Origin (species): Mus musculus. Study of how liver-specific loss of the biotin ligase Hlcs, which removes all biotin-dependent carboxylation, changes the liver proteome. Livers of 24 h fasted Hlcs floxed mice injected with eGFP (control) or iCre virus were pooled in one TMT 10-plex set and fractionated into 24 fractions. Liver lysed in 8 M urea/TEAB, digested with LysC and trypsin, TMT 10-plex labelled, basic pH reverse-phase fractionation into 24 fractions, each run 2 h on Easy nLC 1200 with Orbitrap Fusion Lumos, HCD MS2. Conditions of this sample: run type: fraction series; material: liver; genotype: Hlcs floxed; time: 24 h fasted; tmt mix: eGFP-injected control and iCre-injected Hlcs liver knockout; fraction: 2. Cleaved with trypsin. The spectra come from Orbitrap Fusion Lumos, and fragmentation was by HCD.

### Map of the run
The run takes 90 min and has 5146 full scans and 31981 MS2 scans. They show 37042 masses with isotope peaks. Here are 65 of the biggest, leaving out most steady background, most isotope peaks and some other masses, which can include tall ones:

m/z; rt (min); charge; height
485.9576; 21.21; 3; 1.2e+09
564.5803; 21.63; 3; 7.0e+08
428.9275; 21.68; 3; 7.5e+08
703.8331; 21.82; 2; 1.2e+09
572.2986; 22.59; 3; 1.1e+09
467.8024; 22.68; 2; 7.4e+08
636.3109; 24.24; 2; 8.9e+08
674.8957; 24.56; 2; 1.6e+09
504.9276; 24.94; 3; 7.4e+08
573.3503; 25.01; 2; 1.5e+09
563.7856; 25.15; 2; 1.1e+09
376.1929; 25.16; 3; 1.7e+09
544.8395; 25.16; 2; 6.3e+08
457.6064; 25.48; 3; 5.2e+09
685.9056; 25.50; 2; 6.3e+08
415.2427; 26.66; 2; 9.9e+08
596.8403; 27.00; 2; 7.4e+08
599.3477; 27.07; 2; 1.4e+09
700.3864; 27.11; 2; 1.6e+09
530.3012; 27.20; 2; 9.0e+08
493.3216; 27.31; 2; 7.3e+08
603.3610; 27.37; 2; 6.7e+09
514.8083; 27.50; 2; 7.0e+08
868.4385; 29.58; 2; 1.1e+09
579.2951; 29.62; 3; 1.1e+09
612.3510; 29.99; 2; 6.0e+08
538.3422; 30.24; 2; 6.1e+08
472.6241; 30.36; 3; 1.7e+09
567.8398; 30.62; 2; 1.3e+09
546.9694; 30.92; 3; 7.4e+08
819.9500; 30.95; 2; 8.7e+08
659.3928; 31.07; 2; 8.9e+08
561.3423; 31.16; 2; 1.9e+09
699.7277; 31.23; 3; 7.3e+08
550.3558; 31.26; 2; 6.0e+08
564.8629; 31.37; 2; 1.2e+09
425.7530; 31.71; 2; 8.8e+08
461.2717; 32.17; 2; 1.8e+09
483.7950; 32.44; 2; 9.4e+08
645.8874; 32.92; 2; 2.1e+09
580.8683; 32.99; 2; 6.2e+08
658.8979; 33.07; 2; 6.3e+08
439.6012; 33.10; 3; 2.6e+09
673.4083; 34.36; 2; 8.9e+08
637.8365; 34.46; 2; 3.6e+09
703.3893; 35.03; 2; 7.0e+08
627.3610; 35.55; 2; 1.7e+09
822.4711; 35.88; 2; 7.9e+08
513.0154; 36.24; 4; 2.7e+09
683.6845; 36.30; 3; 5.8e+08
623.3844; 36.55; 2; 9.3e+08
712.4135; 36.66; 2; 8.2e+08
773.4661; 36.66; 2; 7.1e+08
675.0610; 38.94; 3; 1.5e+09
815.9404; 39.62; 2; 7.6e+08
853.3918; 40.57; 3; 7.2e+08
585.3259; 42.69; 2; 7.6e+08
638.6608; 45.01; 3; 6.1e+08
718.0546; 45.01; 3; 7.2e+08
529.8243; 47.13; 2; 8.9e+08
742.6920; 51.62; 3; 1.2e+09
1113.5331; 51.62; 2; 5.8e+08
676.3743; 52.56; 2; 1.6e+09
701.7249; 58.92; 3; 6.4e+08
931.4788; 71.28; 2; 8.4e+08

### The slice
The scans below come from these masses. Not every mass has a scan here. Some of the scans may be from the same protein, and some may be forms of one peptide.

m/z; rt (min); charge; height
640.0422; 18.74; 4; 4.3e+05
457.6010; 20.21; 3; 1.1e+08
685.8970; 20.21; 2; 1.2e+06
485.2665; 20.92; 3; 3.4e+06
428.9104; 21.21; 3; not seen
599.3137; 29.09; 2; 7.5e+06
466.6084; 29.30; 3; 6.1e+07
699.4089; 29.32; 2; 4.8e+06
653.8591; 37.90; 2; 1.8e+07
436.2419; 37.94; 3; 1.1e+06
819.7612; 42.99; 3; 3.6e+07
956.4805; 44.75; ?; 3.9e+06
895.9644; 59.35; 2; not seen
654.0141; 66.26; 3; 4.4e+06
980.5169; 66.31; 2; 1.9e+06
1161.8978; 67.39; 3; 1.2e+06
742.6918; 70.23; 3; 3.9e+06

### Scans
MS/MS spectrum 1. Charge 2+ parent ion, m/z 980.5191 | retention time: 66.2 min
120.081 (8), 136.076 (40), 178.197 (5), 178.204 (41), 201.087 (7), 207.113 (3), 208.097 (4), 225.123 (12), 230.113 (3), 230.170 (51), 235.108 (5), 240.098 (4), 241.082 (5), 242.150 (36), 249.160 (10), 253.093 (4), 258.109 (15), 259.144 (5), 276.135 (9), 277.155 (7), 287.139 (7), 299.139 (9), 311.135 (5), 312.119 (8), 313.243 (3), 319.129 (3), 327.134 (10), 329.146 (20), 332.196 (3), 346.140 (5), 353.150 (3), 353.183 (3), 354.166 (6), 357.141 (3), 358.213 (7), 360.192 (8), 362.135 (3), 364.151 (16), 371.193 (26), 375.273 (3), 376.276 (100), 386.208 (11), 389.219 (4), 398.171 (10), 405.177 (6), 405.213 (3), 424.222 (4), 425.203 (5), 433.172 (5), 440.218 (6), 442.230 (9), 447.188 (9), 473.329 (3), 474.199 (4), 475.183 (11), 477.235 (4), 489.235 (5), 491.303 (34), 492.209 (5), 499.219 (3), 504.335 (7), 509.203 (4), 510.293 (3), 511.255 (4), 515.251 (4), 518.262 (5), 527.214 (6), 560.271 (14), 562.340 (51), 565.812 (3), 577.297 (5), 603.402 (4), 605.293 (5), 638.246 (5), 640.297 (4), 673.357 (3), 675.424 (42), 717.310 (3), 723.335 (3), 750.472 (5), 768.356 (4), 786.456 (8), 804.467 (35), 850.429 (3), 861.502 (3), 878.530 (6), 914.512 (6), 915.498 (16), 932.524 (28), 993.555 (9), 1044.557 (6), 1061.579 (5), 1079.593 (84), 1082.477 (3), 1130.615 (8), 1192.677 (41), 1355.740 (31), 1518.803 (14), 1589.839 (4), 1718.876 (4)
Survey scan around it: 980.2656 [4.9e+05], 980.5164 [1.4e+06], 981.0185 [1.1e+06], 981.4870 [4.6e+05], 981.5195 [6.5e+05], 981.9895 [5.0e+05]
Ion assignments: y1 (376.276); y2 (491.303); y3 (562.340); y4 (675.424); y5 (804.467); y6 (932.524); y7 (1079.593); y8 (1192.677); y9 (1355.740); y10 (1518.803); y11 (1589.839); y12 (1718.876); b2 (242.150); b3 (371.193); b4 (442.230); b5 (605.293); b6 (768.356); y5-H2O (786.456); y6-H2O (914.512); y6-NH3 (915.498); y7-H2O (1061.579); b2-NH3 (225.123); b3-H2O (353.183); b3-NH3 (354.166); b4-H2O (424.222); b4-NH3 (425.203); a5 (577.297); internal EA (201.087); internal AY-CO (207.113); internal QE-CO (230.113); internal AY (235.108); internal QE-H2O (240.098); internal YI-CO (249.160); internal QE (258.109); internal FQ (276.135); internal YI (277.155); internal YY-CO (299.139); internal QEA-H2O (311.135); internal YY (327.134); internal QEA (329.146); internal EAY-H2O (346.140); internal EAY (364.151); internal IFQ (389.219); internal AYY (398.171); internal FQE (405.177); internal YYI (440.218); internal QEAY (492.209); internal AYYI (511.255); internal IFQE (518.262); internal EAYY (527.214); immonium F (120.081); immonium Y (136.076); intact tag (230.170)
Hits:
1) LQEAYYIFQELADK(tmt) | 0.99
From: Coatomer subunit epsilon (Cope, O89079)

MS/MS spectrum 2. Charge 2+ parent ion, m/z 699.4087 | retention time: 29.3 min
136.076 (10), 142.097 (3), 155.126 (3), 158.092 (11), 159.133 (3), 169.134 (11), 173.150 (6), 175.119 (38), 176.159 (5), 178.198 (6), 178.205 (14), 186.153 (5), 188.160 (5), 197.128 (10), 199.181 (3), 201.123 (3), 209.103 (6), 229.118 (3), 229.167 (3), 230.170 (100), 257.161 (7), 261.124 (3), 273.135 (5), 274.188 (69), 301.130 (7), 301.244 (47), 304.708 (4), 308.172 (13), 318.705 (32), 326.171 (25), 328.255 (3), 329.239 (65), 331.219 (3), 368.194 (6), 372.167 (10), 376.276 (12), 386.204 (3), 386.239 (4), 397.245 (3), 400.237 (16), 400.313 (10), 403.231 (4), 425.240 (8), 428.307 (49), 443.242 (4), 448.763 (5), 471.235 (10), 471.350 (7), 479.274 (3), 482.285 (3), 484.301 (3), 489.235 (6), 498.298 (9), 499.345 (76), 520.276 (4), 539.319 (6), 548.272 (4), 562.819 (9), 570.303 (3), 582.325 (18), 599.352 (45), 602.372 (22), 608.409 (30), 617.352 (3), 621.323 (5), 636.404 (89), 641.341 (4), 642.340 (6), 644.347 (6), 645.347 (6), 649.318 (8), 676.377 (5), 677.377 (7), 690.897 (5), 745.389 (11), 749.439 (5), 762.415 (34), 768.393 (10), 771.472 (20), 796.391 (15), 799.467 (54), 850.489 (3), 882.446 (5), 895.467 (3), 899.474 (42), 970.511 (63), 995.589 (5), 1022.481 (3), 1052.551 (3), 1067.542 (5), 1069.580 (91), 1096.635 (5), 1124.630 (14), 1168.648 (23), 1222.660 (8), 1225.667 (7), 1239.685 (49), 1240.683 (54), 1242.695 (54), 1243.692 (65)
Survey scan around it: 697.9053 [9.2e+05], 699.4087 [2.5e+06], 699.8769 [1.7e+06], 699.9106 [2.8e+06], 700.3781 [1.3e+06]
Ion assignments: y1 (175.119); y2 (274.188); y3 (403.231); y5 (599.352); y6 (762.415); y7 (899.474); y8 (970.511); y9 (1069.580); b1 (329.239); b2 (428.307); b3 (499.345); b4 (636.404); b5 (799.467); b5^2 (400.237); b6^2 (448.763); b7 (995.589); b7^2 (498.298); b8 (1124.630); b8^2 (562.819); y1-NH3 (158.092); y2-NH3 (257.161); y3-NH3 (386.204); y5-NH3 (582.325); y6-NH3 (745.389); y7-NH3 (882.446); y9-NH3 (1052.551); a1 (301.244); a2 (400.313); a3 (471.350); a4 (608.409); a5 (771.472); a8 (1096.635); prec-NH3^2 (690.897); internal PV-CO (169.134); internal PV (197.128); internal VE-CO (201.123); internal AH (209.103); internal VE (229.118); internal YP (261.124); internal HY-CO (273.135); internal HY (301.130); internal VAH (308.172); internal PVE (326.171); internal AHY (372.167); internal PVEV (425.240); internal VAHY (471.235); internal YPVE (489.235); immonium Y (136.076); intact tag (230.170)
Hits:
1) (tmt)-VVAHYPVEVR | 0.99
From: L-gulonolactone oxidase (Gulo, P58710)

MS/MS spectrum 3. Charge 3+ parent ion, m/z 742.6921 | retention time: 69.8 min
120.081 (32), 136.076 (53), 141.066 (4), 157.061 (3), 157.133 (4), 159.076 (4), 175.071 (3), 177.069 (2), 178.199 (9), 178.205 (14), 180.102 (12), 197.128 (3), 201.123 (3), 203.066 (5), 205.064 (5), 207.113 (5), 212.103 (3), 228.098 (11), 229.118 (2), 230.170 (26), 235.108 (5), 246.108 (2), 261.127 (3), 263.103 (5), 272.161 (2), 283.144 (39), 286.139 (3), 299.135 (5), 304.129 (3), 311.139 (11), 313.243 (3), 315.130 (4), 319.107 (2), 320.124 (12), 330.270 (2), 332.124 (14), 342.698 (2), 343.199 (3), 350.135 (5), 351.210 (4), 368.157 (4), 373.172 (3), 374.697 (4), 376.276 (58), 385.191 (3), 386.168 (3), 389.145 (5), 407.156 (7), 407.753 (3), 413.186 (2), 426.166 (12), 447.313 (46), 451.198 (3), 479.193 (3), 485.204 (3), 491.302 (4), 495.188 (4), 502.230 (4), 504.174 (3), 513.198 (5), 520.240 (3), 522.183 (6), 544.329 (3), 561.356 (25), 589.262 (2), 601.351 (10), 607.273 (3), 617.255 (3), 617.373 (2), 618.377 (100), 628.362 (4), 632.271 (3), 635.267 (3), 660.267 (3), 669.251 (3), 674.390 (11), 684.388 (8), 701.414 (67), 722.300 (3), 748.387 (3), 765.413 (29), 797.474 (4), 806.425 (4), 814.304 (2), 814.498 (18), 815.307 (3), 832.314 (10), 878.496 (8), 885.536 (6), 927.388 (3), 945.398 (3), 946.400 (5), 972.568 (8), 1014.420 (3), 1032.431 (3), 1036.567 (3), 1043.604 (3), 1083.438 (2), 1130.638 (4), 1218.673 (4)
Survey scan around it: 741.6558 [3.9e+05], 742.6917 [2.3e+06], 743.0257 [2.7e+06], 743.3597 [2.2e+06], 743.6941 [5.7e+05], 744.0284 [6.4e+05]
Ion assignments: nothing assigned
Hits: unknown

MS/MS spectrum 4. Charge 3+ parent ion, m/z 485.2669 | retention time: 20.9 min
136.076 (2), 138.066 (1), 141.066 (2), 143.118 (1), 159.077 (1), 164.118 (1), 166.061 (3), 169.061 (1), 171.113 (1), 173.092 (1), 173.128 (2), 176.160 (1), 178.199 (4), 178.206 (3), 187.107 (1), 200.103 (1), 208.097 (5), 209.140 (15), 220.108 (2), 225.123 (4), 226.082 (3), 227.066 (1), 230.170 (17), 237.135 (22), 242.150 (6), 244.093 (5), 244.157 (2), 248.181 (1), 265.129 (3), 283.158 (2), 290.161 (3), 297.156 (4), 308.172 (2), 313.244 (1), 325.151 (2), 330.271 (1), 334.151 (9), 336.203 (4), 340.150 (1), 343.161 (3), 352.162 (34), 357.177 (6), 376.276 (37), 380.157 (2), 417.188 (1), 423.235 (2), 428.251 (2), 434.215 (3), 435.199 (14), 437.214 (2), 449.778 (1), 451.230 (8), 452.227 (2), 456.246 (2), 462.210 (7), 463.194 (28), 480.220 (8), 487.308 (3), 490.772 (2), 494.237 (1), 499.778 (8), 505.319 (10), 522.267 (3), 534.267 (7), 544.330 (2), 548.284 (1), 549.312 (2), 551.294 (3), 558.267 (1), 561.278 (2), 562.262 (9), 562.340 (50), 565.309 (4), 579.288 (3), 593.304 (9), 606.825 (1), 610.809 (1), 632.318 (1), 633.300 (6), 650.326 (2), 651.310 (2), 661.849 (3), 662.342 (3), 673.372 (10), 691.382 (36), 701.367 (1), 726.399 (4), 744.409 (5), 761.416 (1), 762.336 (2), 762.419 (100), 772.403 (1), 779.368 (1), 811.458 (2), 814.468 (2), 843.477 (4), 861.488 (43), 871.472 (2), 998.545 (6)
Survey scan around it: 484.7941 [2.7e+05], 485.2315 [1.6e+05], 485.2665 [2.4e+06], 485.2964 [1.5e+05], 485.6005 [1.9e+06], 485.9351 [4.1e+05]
Ion assignments: y1 (376.276); y2 (505.319); y3 (562.340); y4 (691.382); y5 (762.419); y6 (861.488); y7 (998.545); y7^2 (499.778); y8^2 (549.312); y9^2 (606.825); b2 (242.150); b3 (357.177); b4 (456.246); b5 (593.304); b5^2 (297.156); y2-H2O (487.308); y2-H2O^2 (244.157); y3-H2O (544.330); y4-H2O (673.372); y5-H2O (744.409); y6-H2O (843.477); y7-H2O^2 (490.772); y10-H2O^2 (661.849); y10-NH3^2 (662.342); b2-NH3 (225.123); b3-NH3 (340.150); a4 (428.251); a5 (565.309); internal VA-CO (143.118); internal VA (171.113); internal VH-CO (209.140); internal VH (237.135); internal QD (244.093); internal HVA (308.172); internal VHV (336.203); internal QDV (343.161); internal DVH (352.162); internal HVAE (437.214); internal DVHV (451.230); internal QDVH (480.220); intact tag (230.170)
Hits:
1) LQDVHVAEGEK(tmt) | 0.99
From: Myosin light chain kinase, smooth muscle (Mylk, Q6PDN3)

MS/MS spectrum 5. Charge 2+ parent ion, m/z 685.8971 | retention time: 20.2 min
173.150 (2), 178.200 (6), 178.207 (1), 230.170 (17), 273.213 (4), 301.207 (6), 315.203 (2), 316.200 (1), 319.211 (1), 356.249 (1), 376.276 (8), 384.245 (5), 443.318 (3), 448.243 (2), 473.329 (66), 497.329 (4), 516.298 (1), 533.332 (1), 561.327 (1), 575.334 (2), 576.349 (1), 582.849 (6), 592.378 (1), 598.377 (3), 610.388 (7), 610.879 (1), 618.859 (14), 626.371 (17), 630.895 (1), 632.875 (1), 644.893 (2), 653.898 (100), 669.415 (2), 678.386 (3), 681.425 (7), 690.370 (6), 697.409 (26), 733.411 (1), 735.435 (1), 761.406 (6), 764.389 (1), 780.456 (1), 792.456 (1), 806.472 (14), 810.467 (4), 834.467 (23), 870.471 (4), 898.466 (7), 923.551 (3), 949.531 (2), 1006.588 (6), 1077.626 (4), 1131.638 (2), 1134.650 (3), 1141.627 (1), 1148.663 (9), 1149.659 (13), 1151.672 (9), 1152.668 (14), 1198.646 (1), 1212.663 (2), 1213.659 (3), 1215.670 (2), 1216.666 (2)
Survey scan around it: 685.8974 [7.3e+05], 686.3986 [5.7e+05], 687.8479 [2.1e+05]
Ion assignments: y1 (376.276); y2 (473.329); y3 (610.388); y4 (681.425); y5 (810.467); y6 (923.551); b1 (301.207); b2 (448.243); b3 (561.327); b4 (690.370); b5 (761.406); b6 (898.466); y3-H2O (592.378); y5-H2O (792.456); y7-CH4SO (1006.588); b2-CH4SO (384.245); b3-CH4SO (497.329); b4-CH4SO (626.371); b5-CH4SO (697.409); b6-CH4SO (834.467); a1 (273.213); a3 (533.332); a5 (733.411); a6 (870.471); prec-CH4SO^2 (653.898); intact tag (230.170)
Hits:
1) (tmt)-AM(ox)LEAHPK(tmt) | 0.99
From: L-gulonolactone oxidase (Gulo, P58710)

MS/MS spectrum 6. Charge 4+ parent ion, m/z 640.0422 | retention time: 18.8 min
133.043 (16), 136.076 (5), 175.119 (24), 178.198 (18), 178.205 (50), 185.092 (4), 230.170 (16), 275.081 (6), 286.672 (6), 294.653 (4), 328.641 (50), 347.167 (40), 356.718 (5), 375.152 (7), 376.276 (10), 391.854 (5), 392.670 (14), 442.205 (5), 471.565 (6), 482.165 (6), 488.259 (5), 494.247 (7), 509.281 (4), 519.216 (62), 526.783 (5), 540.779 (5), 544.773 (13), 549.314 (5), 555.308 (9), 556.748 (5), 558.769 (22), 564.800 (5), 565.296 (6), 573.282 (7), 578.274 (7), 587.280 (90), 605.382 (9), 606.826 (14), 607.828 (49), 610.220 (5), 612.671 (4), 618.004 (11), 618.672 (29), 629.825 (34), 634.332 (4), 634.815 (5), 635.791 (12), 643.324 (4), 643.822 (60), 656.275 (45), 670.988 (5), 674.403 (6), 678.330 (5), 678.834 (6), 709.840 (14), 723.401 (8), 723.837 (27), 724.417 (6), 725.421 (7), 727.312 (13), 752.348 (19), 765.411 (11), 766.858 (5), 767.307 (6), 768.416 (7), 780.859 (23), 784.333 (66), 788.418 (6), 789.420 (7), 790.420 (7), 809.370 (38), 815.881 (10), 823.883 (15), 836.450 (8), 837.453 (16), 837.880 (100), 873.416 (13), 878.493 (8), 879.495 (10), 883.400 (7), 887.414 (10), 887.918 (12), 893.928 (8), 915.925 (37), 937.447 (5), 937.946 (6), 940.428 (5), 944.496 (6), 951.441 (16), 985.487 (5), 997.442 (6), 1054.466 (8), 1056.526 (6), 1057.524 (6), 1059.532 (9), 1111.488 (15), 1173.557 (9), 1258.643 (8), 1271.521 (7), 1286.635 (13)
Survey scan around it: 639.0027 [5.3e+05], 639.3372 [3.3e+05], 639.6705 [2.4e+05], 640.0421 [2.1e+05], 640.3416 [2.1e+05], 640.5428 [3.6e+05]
Ion assignments: y1 (175.119); y3 (347.167); y5 (519.216); y6 (656.275); y6^2 (328.641); y7 (727.312); y8 (784.333); y8^2 (392.670); y9 (883.400); y9^2 (442.205); y10 (940.428); y11 (997.442); y12 (1054.466); y13 (1111.488); y14 (1271.521); b3^2 (286.672); b7^2 (494.247); b8^2 (558.769); b9 (1173.557); b9^2 (587.280); b10 (1286.635); b10^2 (643.822); b11^2 (723.837); b12^2 (752.348); b13^2 (780.859); b14^2 (809.370); b15^2 (837.880); b16^2 (887.414); b17^2 (915.925); b18^2 (951.441); y8-NH3 (767.307); b3-NH3 (555.308); b5-NH3 (723.401); b9-H2O^2 (578.274); b10-H2O^2 (634.815); a10 (1258.643); prec-NH3^4 (635.791); internal C(cam)GG (275.081); immonium C(cam) (133.043); intact tag (230.170); b16^2 M+1 (887.918)
Hits:
1) (tmt)-GREPASC(cam)EGLC(cam)GGGGVGAHGDGDR | 0.99
From: Myosin light chain kinase, smooth muscle (Mylk, Q6PDN3)

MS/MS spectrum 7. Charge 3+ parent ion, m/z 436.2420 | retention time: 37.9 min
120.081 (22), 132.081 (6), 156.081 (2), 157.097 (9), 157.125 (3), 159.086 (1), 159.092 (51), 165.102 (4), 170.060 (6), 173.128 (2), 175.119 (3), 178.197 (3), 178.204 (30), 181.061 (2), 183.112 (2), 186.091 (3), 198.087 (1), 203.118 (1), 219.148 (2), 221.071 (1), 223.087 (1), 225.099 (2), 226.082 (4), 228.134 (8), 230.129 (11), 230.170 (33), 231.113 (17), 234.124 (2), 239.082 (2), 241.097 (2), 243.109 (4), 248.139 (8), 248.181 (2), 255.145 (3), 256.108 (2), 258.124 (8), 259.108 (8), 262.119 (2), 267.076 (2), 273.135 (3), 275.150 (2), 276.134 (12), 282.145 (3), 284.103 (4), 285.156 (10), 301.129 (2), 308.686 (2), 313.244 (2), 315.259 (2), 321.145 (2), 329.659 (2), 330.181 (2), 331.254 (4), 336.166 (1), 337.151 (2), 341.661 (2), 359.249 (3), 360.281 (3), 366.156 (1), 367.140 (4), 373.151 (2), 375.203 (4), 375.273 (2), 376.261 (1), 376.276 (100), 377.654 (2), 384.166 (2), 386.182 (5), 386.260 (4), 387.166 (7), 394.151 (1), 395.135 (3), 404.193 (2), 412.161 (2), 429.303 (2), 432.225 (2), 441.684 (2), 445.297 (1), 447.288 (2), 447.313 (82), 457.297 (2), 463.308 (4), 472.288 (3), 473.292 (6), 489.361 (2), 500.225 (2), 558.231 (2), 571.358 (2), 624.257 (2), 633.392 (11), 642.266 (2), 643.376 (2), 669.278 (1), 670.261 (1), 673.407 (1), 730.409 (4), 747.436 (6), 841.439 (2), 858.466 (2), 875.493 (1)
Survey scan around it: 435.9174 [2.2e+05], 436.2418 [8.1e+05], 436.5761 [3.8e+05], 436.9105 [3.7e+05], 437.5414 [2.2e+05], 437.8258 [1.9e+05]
Ion assignments: y1 (376.276); y2 (447.313); y3 (633.392); y4 (747.436); y5 (875.493); b2 (157.097); b3 (285.156); b4 (432.225); y1-NH3 (359.249); y2-H2O (429.303); y3-NH3^2 (308.686); y4-NH3 (730.409); y5-NH3 (858.466); internal VQ (228.134); internal WA-CO (230.129); internal QN (243.109); internal QF-CO (248.139); internal WA (258.124); internal NW-CO (273.135); internal QF (276.134); internal NW (301.129); internal VQF (375.203); internal QFQ (404.193); internal QNWA (500.225); immonium F (120.081); immonium W (159.092); intact tag (230.170)
Hits:
1) GVQFQNWAK(tmt) | 0.99
From: L-gulonolactone oxidase (Gulo, P58710)

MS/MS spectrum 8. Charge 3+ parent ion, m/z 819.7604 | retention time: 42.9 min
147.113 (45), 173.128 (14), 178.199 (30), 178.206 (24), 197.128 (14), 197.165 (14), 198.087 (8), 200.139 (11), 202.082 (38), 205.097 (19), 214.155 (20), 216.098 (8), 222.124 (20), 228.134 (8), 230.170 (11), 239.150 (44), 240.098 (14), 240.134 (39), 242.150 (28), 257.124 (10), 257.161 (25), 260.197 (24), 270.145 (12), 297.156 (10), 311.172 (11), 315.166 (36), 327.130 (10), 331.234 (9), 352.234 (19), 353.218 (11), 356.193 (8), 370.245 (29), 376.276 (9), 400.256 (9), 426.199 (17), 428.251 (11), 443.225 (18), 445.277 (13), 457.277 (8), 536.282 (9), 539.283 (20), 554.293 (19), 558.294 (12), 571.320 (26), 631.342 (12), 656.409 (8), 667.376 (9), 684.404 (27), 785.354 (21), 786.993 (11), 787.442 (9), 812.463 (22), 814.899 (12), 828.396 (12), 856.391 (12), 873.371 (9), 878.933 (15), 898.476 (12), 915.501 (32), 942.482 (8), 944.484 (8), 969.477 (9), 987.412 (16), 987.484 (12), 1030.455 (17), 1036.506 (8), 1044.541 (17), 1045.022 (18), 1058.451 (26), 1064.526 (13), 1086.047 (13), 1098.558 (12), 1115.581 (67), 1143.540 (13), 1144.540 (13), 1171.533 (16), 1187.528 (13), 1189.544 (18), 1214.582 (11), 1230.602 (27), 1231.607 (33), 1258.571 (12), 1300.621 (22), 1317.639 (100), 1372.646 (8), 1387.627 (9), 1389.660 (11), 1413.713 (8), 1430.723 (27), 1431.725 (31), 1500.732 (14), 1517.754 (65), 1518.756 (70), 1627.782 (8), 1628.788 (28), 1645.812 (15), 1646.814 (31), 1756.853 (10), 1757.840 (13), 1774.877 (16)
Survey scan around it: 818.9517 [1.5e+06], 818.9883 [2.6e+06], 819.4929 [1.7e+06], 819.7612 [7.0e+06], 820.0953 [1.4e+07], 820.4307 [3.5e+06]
Ion assignments: nothing assigned
Hits: no confident match

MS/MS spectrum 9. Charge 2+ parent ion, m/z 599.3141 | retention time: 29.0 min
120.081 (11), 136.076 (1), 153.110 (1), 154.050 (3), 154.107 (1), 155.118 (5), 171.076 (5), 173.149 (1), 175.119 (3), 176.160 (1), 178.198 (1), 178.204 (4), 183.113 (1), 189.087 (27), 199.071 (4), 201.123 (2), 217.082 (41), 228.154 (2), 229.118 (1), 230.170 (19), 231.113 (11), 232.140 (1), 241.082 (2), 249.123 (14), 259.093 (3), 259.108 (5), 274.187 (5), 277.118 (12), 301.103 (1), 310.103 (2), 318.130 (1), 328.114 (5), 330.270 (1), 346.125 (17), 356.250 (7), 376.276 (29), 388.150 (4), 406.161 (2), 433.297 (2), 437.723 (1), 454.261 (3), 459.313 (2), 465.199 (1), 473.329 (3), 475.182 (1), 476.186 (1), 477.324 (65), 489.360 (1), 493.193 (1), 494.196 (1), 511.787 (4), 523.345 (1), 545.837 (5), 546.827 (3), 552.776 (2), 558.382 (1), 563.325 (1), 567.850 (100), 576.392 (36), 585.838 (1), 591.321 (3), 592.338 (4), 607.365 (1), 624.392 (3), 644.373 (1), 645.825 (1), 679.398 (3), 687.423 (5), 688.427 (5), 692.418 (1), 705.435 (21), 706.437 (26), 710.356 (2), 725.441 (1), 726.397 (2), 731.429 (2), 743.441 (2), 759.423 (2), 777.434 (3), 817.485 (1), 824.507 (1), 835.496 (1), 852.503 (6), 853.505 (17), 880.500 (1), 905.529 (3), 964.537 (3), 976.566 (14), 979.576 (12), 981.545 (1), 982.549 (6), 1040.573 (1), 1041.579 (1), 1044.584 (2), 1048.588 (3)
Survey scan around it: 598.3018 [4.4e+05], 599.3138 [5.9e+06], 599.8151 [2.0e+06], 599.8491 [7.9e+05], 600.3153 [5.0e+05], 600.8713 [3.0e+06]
Ion assignments: y1 (376.276); y2 (477.324); y3 (576.392); y4 (705.435); y5 (852.503); y6 (981.545); b2 (217.082); b3 (346.125); b4 (493.193); y2-H2O (459.313); y3-H2O (558.382); y4-H2O (687.423); b2-H2O (199.071); b3-H2O (328.114); b4-H2O (475.182); a2 (189.087); a3 (318.130); a4 (465.199); internal VT-H2O (183.113); internal VT (201.123); internal EV (229.118); internal EE-H2O (241.082); internal EF-CO (249.123); internal EE (259.093); internal EF-H2O (259.108); internal EF (277.118); internal EEF-H2O (388.150); internal EEF (406.161); immonium F (120.081); intact tag (230.170)
Hits:
1) SEEFEVTK(tmt) | 0.99
From: Myeloid-derived growth factor (Mydgf, Q9CPT4)

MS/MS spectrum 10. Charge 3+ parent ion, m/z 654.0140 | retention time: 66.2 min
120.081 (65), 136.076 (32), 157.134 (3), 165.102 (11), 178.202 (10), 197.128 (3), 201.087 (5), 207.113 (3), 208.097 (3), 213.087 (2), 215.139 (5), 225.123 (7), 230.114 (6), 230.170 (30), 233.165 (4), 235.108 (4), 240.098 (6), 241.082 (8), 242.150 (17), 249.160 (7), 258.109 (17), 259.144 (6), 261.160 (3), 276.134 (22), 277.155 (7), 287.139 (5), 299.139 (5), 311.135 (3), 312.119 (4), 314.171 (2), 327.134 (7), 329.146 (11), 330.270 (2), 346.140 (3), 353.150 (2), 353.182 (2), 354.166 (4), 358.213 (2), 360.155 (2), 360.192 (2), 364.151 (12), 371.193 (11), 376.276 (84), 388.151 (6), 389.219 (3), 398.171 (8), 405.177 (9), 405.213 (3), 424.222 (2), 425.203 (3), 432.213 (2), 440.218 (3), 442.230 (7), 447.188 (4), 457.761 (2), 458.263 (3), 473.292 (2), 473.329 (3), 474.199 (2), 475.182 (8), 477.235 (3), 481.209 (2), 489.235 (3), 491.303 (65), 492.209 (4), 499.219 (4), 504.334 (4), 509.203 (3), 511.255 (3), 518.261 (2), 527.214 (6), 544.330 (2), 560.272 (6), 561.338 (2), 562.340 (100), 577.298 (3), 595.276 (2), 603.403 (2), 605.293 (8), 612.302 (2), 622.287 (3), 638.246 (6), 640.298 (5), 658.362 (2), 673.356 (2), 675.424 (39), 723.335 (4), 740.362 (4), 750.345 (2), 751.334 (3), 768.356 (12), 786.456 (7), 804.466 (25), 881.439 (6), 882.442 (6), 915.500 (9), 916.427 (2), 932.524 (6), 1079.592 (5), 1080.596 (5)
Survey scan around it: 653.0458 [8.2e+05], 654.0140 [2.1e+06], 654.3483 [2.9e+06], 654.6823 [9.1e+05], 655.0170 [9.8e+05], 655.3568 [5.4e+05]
The same neutral mass as scan 1, in a different charge state and at about the same time. The peaks in common include that scan's b6, y1, y2, y3, y4, y5, y6 and y7.
Ion assignments: y1 (376.276); y2 (491.303); y3 (562.340); y4 (675.424); y5 (804.466); y6 (932.524); y7 (1079.592); b2 (242.150); b3 (371.193); b4 (442.230); b5 (605.293); b6 (768.356); b7 (881.439); y2-H2O (473.292); y3-H2O (544.330); y5-H2O (786.456); y6-NH3 (915.500); y6-H2O^2 (457.761); b2-NH3 (225.123); b3-H2O (353.182); b3-NH3 (354.166); b4-H2O (424.222); b4-NH3 (425.203); b6-H2O (750.345); b6-NH3 (751.334); a5 (577.298); a6 (740.362); internal EA (201.087); internal AY-CO (207.113); internal QE-CO (230.114); internal IF-CO (233.165); internal AY (235.108); internal QE-H2O (240.098); internal YI-CO (249.160); internal QE (258.109); internal IF (261.160); internal FQ (276.134); internal YI (277.155); internal YY-CO (299.139); internal QEA-H2O (311.135); internal ELA (314.171); internal YY (327.134); internal QEA (329.146); internal EAY-H2O (346.140); internal EAY (364.151); internal IFQ (389.219); internal AYY (398.171); internal FQE (405.177); internal YYI (440.218); internal QEAY (492.209); internal AYYI (511.255); internal IFQE (518.261); internal EAYY (527.214); immonium F (120.081); immonium Y (136.076); intact tag (230.170); y6-H2O^2 M+1 (458.263); b7 M+1 (882.442); y7 M+1 (1080.596)
Hits:
1) LQEAYYIFQELADK(tmt) | 0.99
From: Coatomer subunit epsilon (Cope, O89079)

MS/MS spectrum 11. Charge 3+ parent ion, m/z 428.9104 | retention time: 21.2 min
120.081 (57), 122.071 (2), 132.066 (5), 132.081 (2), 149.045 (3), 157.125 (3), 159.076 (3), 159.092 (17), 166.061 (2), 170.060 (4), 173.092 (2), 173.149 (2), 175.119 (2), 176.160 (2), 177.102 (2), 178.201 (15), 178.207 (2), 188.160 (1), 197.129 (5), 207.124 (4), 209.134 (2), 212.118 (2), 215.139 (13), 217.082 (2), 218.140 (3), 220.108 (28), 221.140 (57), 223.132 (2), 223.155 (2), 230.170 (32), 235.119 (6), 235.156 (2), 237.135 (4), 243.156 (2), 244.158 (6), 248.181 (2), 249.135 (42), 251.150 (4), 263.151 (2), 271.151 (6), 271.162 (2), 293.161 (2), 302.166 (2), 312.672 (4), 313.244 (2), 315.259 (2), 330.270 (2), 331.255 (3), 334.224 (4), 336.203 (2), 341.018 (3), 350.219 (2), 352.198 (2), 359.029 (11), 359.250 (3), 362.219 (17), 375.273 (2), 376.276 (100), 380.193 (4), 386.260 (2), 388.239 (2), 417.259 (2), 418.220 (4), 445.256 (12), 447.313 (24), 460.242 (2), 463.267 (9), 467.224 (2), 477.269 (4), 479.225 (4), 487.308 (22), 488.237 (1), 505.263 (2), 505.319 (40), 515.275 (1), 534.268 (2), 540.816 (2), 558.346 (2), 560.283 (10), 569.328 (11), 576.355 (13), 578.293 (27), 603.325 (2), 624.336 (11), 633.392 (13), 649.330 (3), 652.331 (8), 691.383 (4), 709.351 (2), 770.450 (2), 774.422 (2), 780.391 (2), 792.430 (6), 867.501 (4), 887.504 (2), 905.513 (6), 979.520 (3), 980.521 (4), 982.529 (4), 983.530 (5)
Ion assignments: y1 (376.276); y2 (447.313); y3 (633.392); y4 (770.450); y5 (867.501); y7^2 (540.816); y8^2 (569.328); b4 (418.220); b5 (515.275); b6 (652.331); y1-NH3 (359.250); b5-H2O^2 (249.135); a2 (177.102); a6 (624.336); internal GGR (271.151); immonium F (120.081); immonium W (159.092); intact tag (230.170)
Hits:
1) FGGRPHWAK(tmt) | 0.99
From: L-gulonolactone oxidase (Gulo, P58710)

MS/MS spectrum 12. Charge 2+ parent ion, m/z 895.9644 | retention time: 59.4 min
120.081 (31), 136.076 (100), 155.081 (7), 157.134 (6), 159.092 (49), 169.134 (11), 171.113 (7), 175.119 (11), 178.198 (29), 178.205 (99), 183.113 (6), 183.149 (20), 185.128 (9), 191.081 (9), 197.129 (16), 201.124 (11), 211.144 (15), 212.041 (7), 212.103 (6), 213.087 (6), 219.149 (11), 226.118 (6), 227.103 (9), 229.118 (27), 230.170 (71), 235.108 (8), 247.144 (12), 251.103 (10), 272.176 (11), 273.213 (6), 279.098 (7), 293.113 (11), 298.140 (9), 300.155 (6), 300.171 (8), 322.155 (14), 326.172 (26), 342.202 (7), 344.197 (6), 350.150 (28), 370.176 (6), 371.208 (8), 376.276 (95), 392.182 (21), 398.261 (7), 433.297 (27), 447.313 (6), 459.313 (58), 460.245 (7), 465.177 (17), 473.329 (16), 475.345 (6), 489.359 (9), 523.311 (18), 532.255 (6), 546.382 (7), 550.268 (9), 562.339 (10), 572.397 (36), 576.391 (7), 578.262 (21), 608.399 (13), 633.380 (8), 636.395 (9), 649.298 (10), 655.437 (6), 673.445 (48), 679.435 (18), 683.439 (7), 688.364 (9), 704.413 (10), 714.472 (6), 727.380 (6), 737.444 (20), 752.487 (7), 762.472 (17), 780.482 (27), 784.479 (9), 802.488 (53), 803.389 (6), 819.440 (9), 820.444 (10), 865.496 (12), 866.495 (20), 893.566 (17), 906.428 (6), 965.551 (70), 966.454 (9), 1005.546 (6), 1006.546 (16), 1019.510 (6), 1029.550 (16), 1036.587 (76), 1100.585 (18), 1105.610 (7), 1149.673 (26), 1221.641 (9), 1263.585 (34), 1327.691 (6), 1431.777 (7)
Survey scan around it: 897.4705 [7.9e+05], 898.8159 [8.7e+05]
Ion assignments: y1 (376.276); y2 (523.311); y3 (636.395); y4 (737.444); y6 (1029.550); y7 (1100.585); b2 (229.118); b3 (392.182); b4 (578.262); y2-CH4SO (459.313); y3-CH4SO (572.397); y4-CH4SO (673.445); y5-CH4SO (802.488); y6-CH4SO (965.551); y7-CH4SO (1036.587); y8-CH4SO (1149.673); a2 (201.124); a4 (550.268); internal WLA (371.208); internal DYW (465.177); immonium Y (136.076); immonium W (159.092); intact tag (230.170)
Hits:
1) LDYWLAYETIM(ox)K(tmt) | 0.99
From: L-gulonolactone oxidase (Gulo, P58710)

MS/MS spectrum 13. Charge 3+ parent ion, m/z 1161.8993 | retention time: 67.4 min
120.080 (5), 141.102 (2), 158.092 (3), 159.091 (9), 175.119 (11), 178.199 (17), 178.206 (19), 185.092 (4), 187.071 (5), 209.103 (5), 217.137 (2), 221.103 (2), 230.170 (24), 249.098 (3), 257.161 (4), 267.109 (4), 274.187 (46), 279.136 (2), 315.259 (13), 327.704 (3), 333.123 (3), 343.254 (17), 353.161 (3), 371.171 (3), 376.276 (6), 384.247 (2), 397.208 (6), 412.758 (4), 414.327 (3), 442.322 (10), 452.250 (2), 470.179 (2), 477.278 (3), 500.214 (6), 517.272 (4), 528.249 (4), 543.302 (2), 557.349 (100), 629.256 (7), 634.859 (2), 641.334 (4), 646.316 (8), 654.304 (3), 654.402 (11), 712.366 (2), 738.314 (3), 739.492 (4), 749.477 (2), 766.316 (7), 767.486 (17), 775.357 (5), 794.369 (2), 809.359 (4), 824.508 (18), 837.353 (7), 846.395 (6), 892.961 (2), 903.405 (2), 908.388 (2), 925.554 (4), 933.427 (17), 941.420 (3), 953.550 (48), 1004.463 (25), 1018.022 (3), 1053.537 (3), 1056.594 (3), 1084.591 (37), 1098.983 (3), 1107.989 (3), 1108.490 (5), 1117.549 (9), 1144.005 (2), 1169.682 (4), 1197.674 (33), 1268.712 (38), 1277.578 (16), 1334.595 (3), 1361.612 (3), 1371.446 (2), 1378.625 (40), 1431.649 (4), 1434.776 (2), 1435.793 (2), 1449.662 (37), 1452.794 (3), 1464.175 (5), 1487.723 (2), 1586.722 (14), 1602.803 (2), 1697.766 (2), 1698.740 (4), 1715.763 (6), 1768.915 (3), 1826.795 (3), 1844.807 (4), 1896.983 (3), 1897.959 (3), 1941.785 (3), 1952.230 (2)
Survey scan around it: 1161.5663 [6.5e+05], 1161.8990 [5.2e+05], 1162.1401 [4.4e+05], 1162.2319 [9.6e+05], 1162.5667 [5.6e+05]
Ion assignments: y1 (175.119); y2 (274.187); y4 (517.272); y5 (646.316); y6 (775.357); y7 (846.395); y8 (933.427); y9 (1004.463); y10 (1117.549); y11 (1277.578); y12 (1378.625); y13 (1449.662); y14 (1586.722); y15 (1715.763); y16 (1844.807); y19^2 (1107.989); b1 (343.254); b2 (442.322); b3 (557.349); b4 (654.402); b5 (767.486); b6 (824.508); b7 (953.550); b8 (1084.591); b9 (1197.674); b10 (1268.712); b12 (1452.794); y1-NH3 (158.092); y2-NH3 (257.161); y13-H2O (1431.649); y15-H2O (1697.766); y15-NH3 (1698.740); y16-H2O (1826.795); y19-H2O^2 (1098.983); b5-H2O (749.477); b12-H2O (1434.776); a1 (315.259); a2 (414.327); a5 (739.492); a7 (925.554); a8 (1056.594); a9 (1169.682); internal PS (185.092); internal GE (187.071); internal HA (209.103); internal EH-H2O (249.098); internal EH (267.109); internal ATC(cam) (333.123); internal PSW-H2O (353.161); internal PSW (371.171); internal PLGE (397.208); internal HATC(cam) (470.179); internal PSWE (500.214); internal PLGEM (528.249); internal PSWEE (629.256); internal PLGEML (641.334); internal PSWEEH (766.316); immonium W (159.091); intact tag (230.170); y19^2 M+1 (1108.490)
Hits:
1) (tmt)-LVDPLGEMLAPSWEEHATC(cam)LASAEEQDVR at M+1 | 0.99
From: Phosphoacetylglucosamine mutase (Pgm3, Q9CYR6)

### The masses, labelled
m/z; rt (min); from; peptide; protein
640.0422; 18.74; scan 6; (tmt)-GREPASC(cam)EGLC(cam)GGGGVGAHGDGDR; Mylk
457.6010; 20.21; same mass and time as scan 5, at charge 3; (tmt)-AM(ox)LEAHPK(tmt); Gulo
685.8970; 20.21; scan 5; (tmt)-AM(ox)LEAHPK(tmt); Gulo
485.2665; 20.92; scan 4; LQDVHVAEGEK(tmt); Mylk
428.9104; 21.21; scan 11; FGGRPHWAK(tmt); Gulo
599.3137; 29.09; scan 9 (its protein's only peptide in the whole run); SEEFEVTK(tmt); Mydgf (rests on one peptide)
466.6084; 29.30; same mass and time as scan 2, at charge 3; (tmt)-VVAHYPVEVR; Gulo
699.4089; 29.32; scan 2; (tmt)-VVAHYPVEVR; Gulo
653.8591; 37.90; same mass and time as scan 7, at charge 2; GVQFQNWAK(tmt); Gulo
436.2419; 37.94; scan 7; GVQFQNWAK(tmt); Gulo
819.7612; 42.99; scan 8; not assigned; -
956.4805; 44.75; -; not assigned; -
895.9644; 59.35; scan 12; LDYWLAYETIM(ox)K(tmt); Gulo
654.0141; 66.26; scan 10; LQEAYYIFQELADK(tmt); Cope
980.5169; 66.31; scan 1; LQEAYYIFQELADK(tmt); Cope
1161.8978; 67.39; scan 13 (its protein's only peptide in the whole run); (tmt)-LVDPLGEMLAPSWEEHATC(cam)LASAEEQDVR at M+1; Pgm3 (rests on one peptide)
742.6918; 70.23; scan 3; not assigned; -

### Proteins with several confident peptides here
- Scans 2, 5, 7, 11 and 12: 5 peptides of L-gulonolactone oxidase (Gulo, P58710). These scans cover residues 7-15, 325-342, 377-388 and 390-398 of its 440 residues.
- Scans 4 and 6: 2 peptides of Myosin light chain kinase, smooth muscle (Mylk, Q6PDN3). These scans cover residues 810-833 and 1126-1136 of its 1941 residues.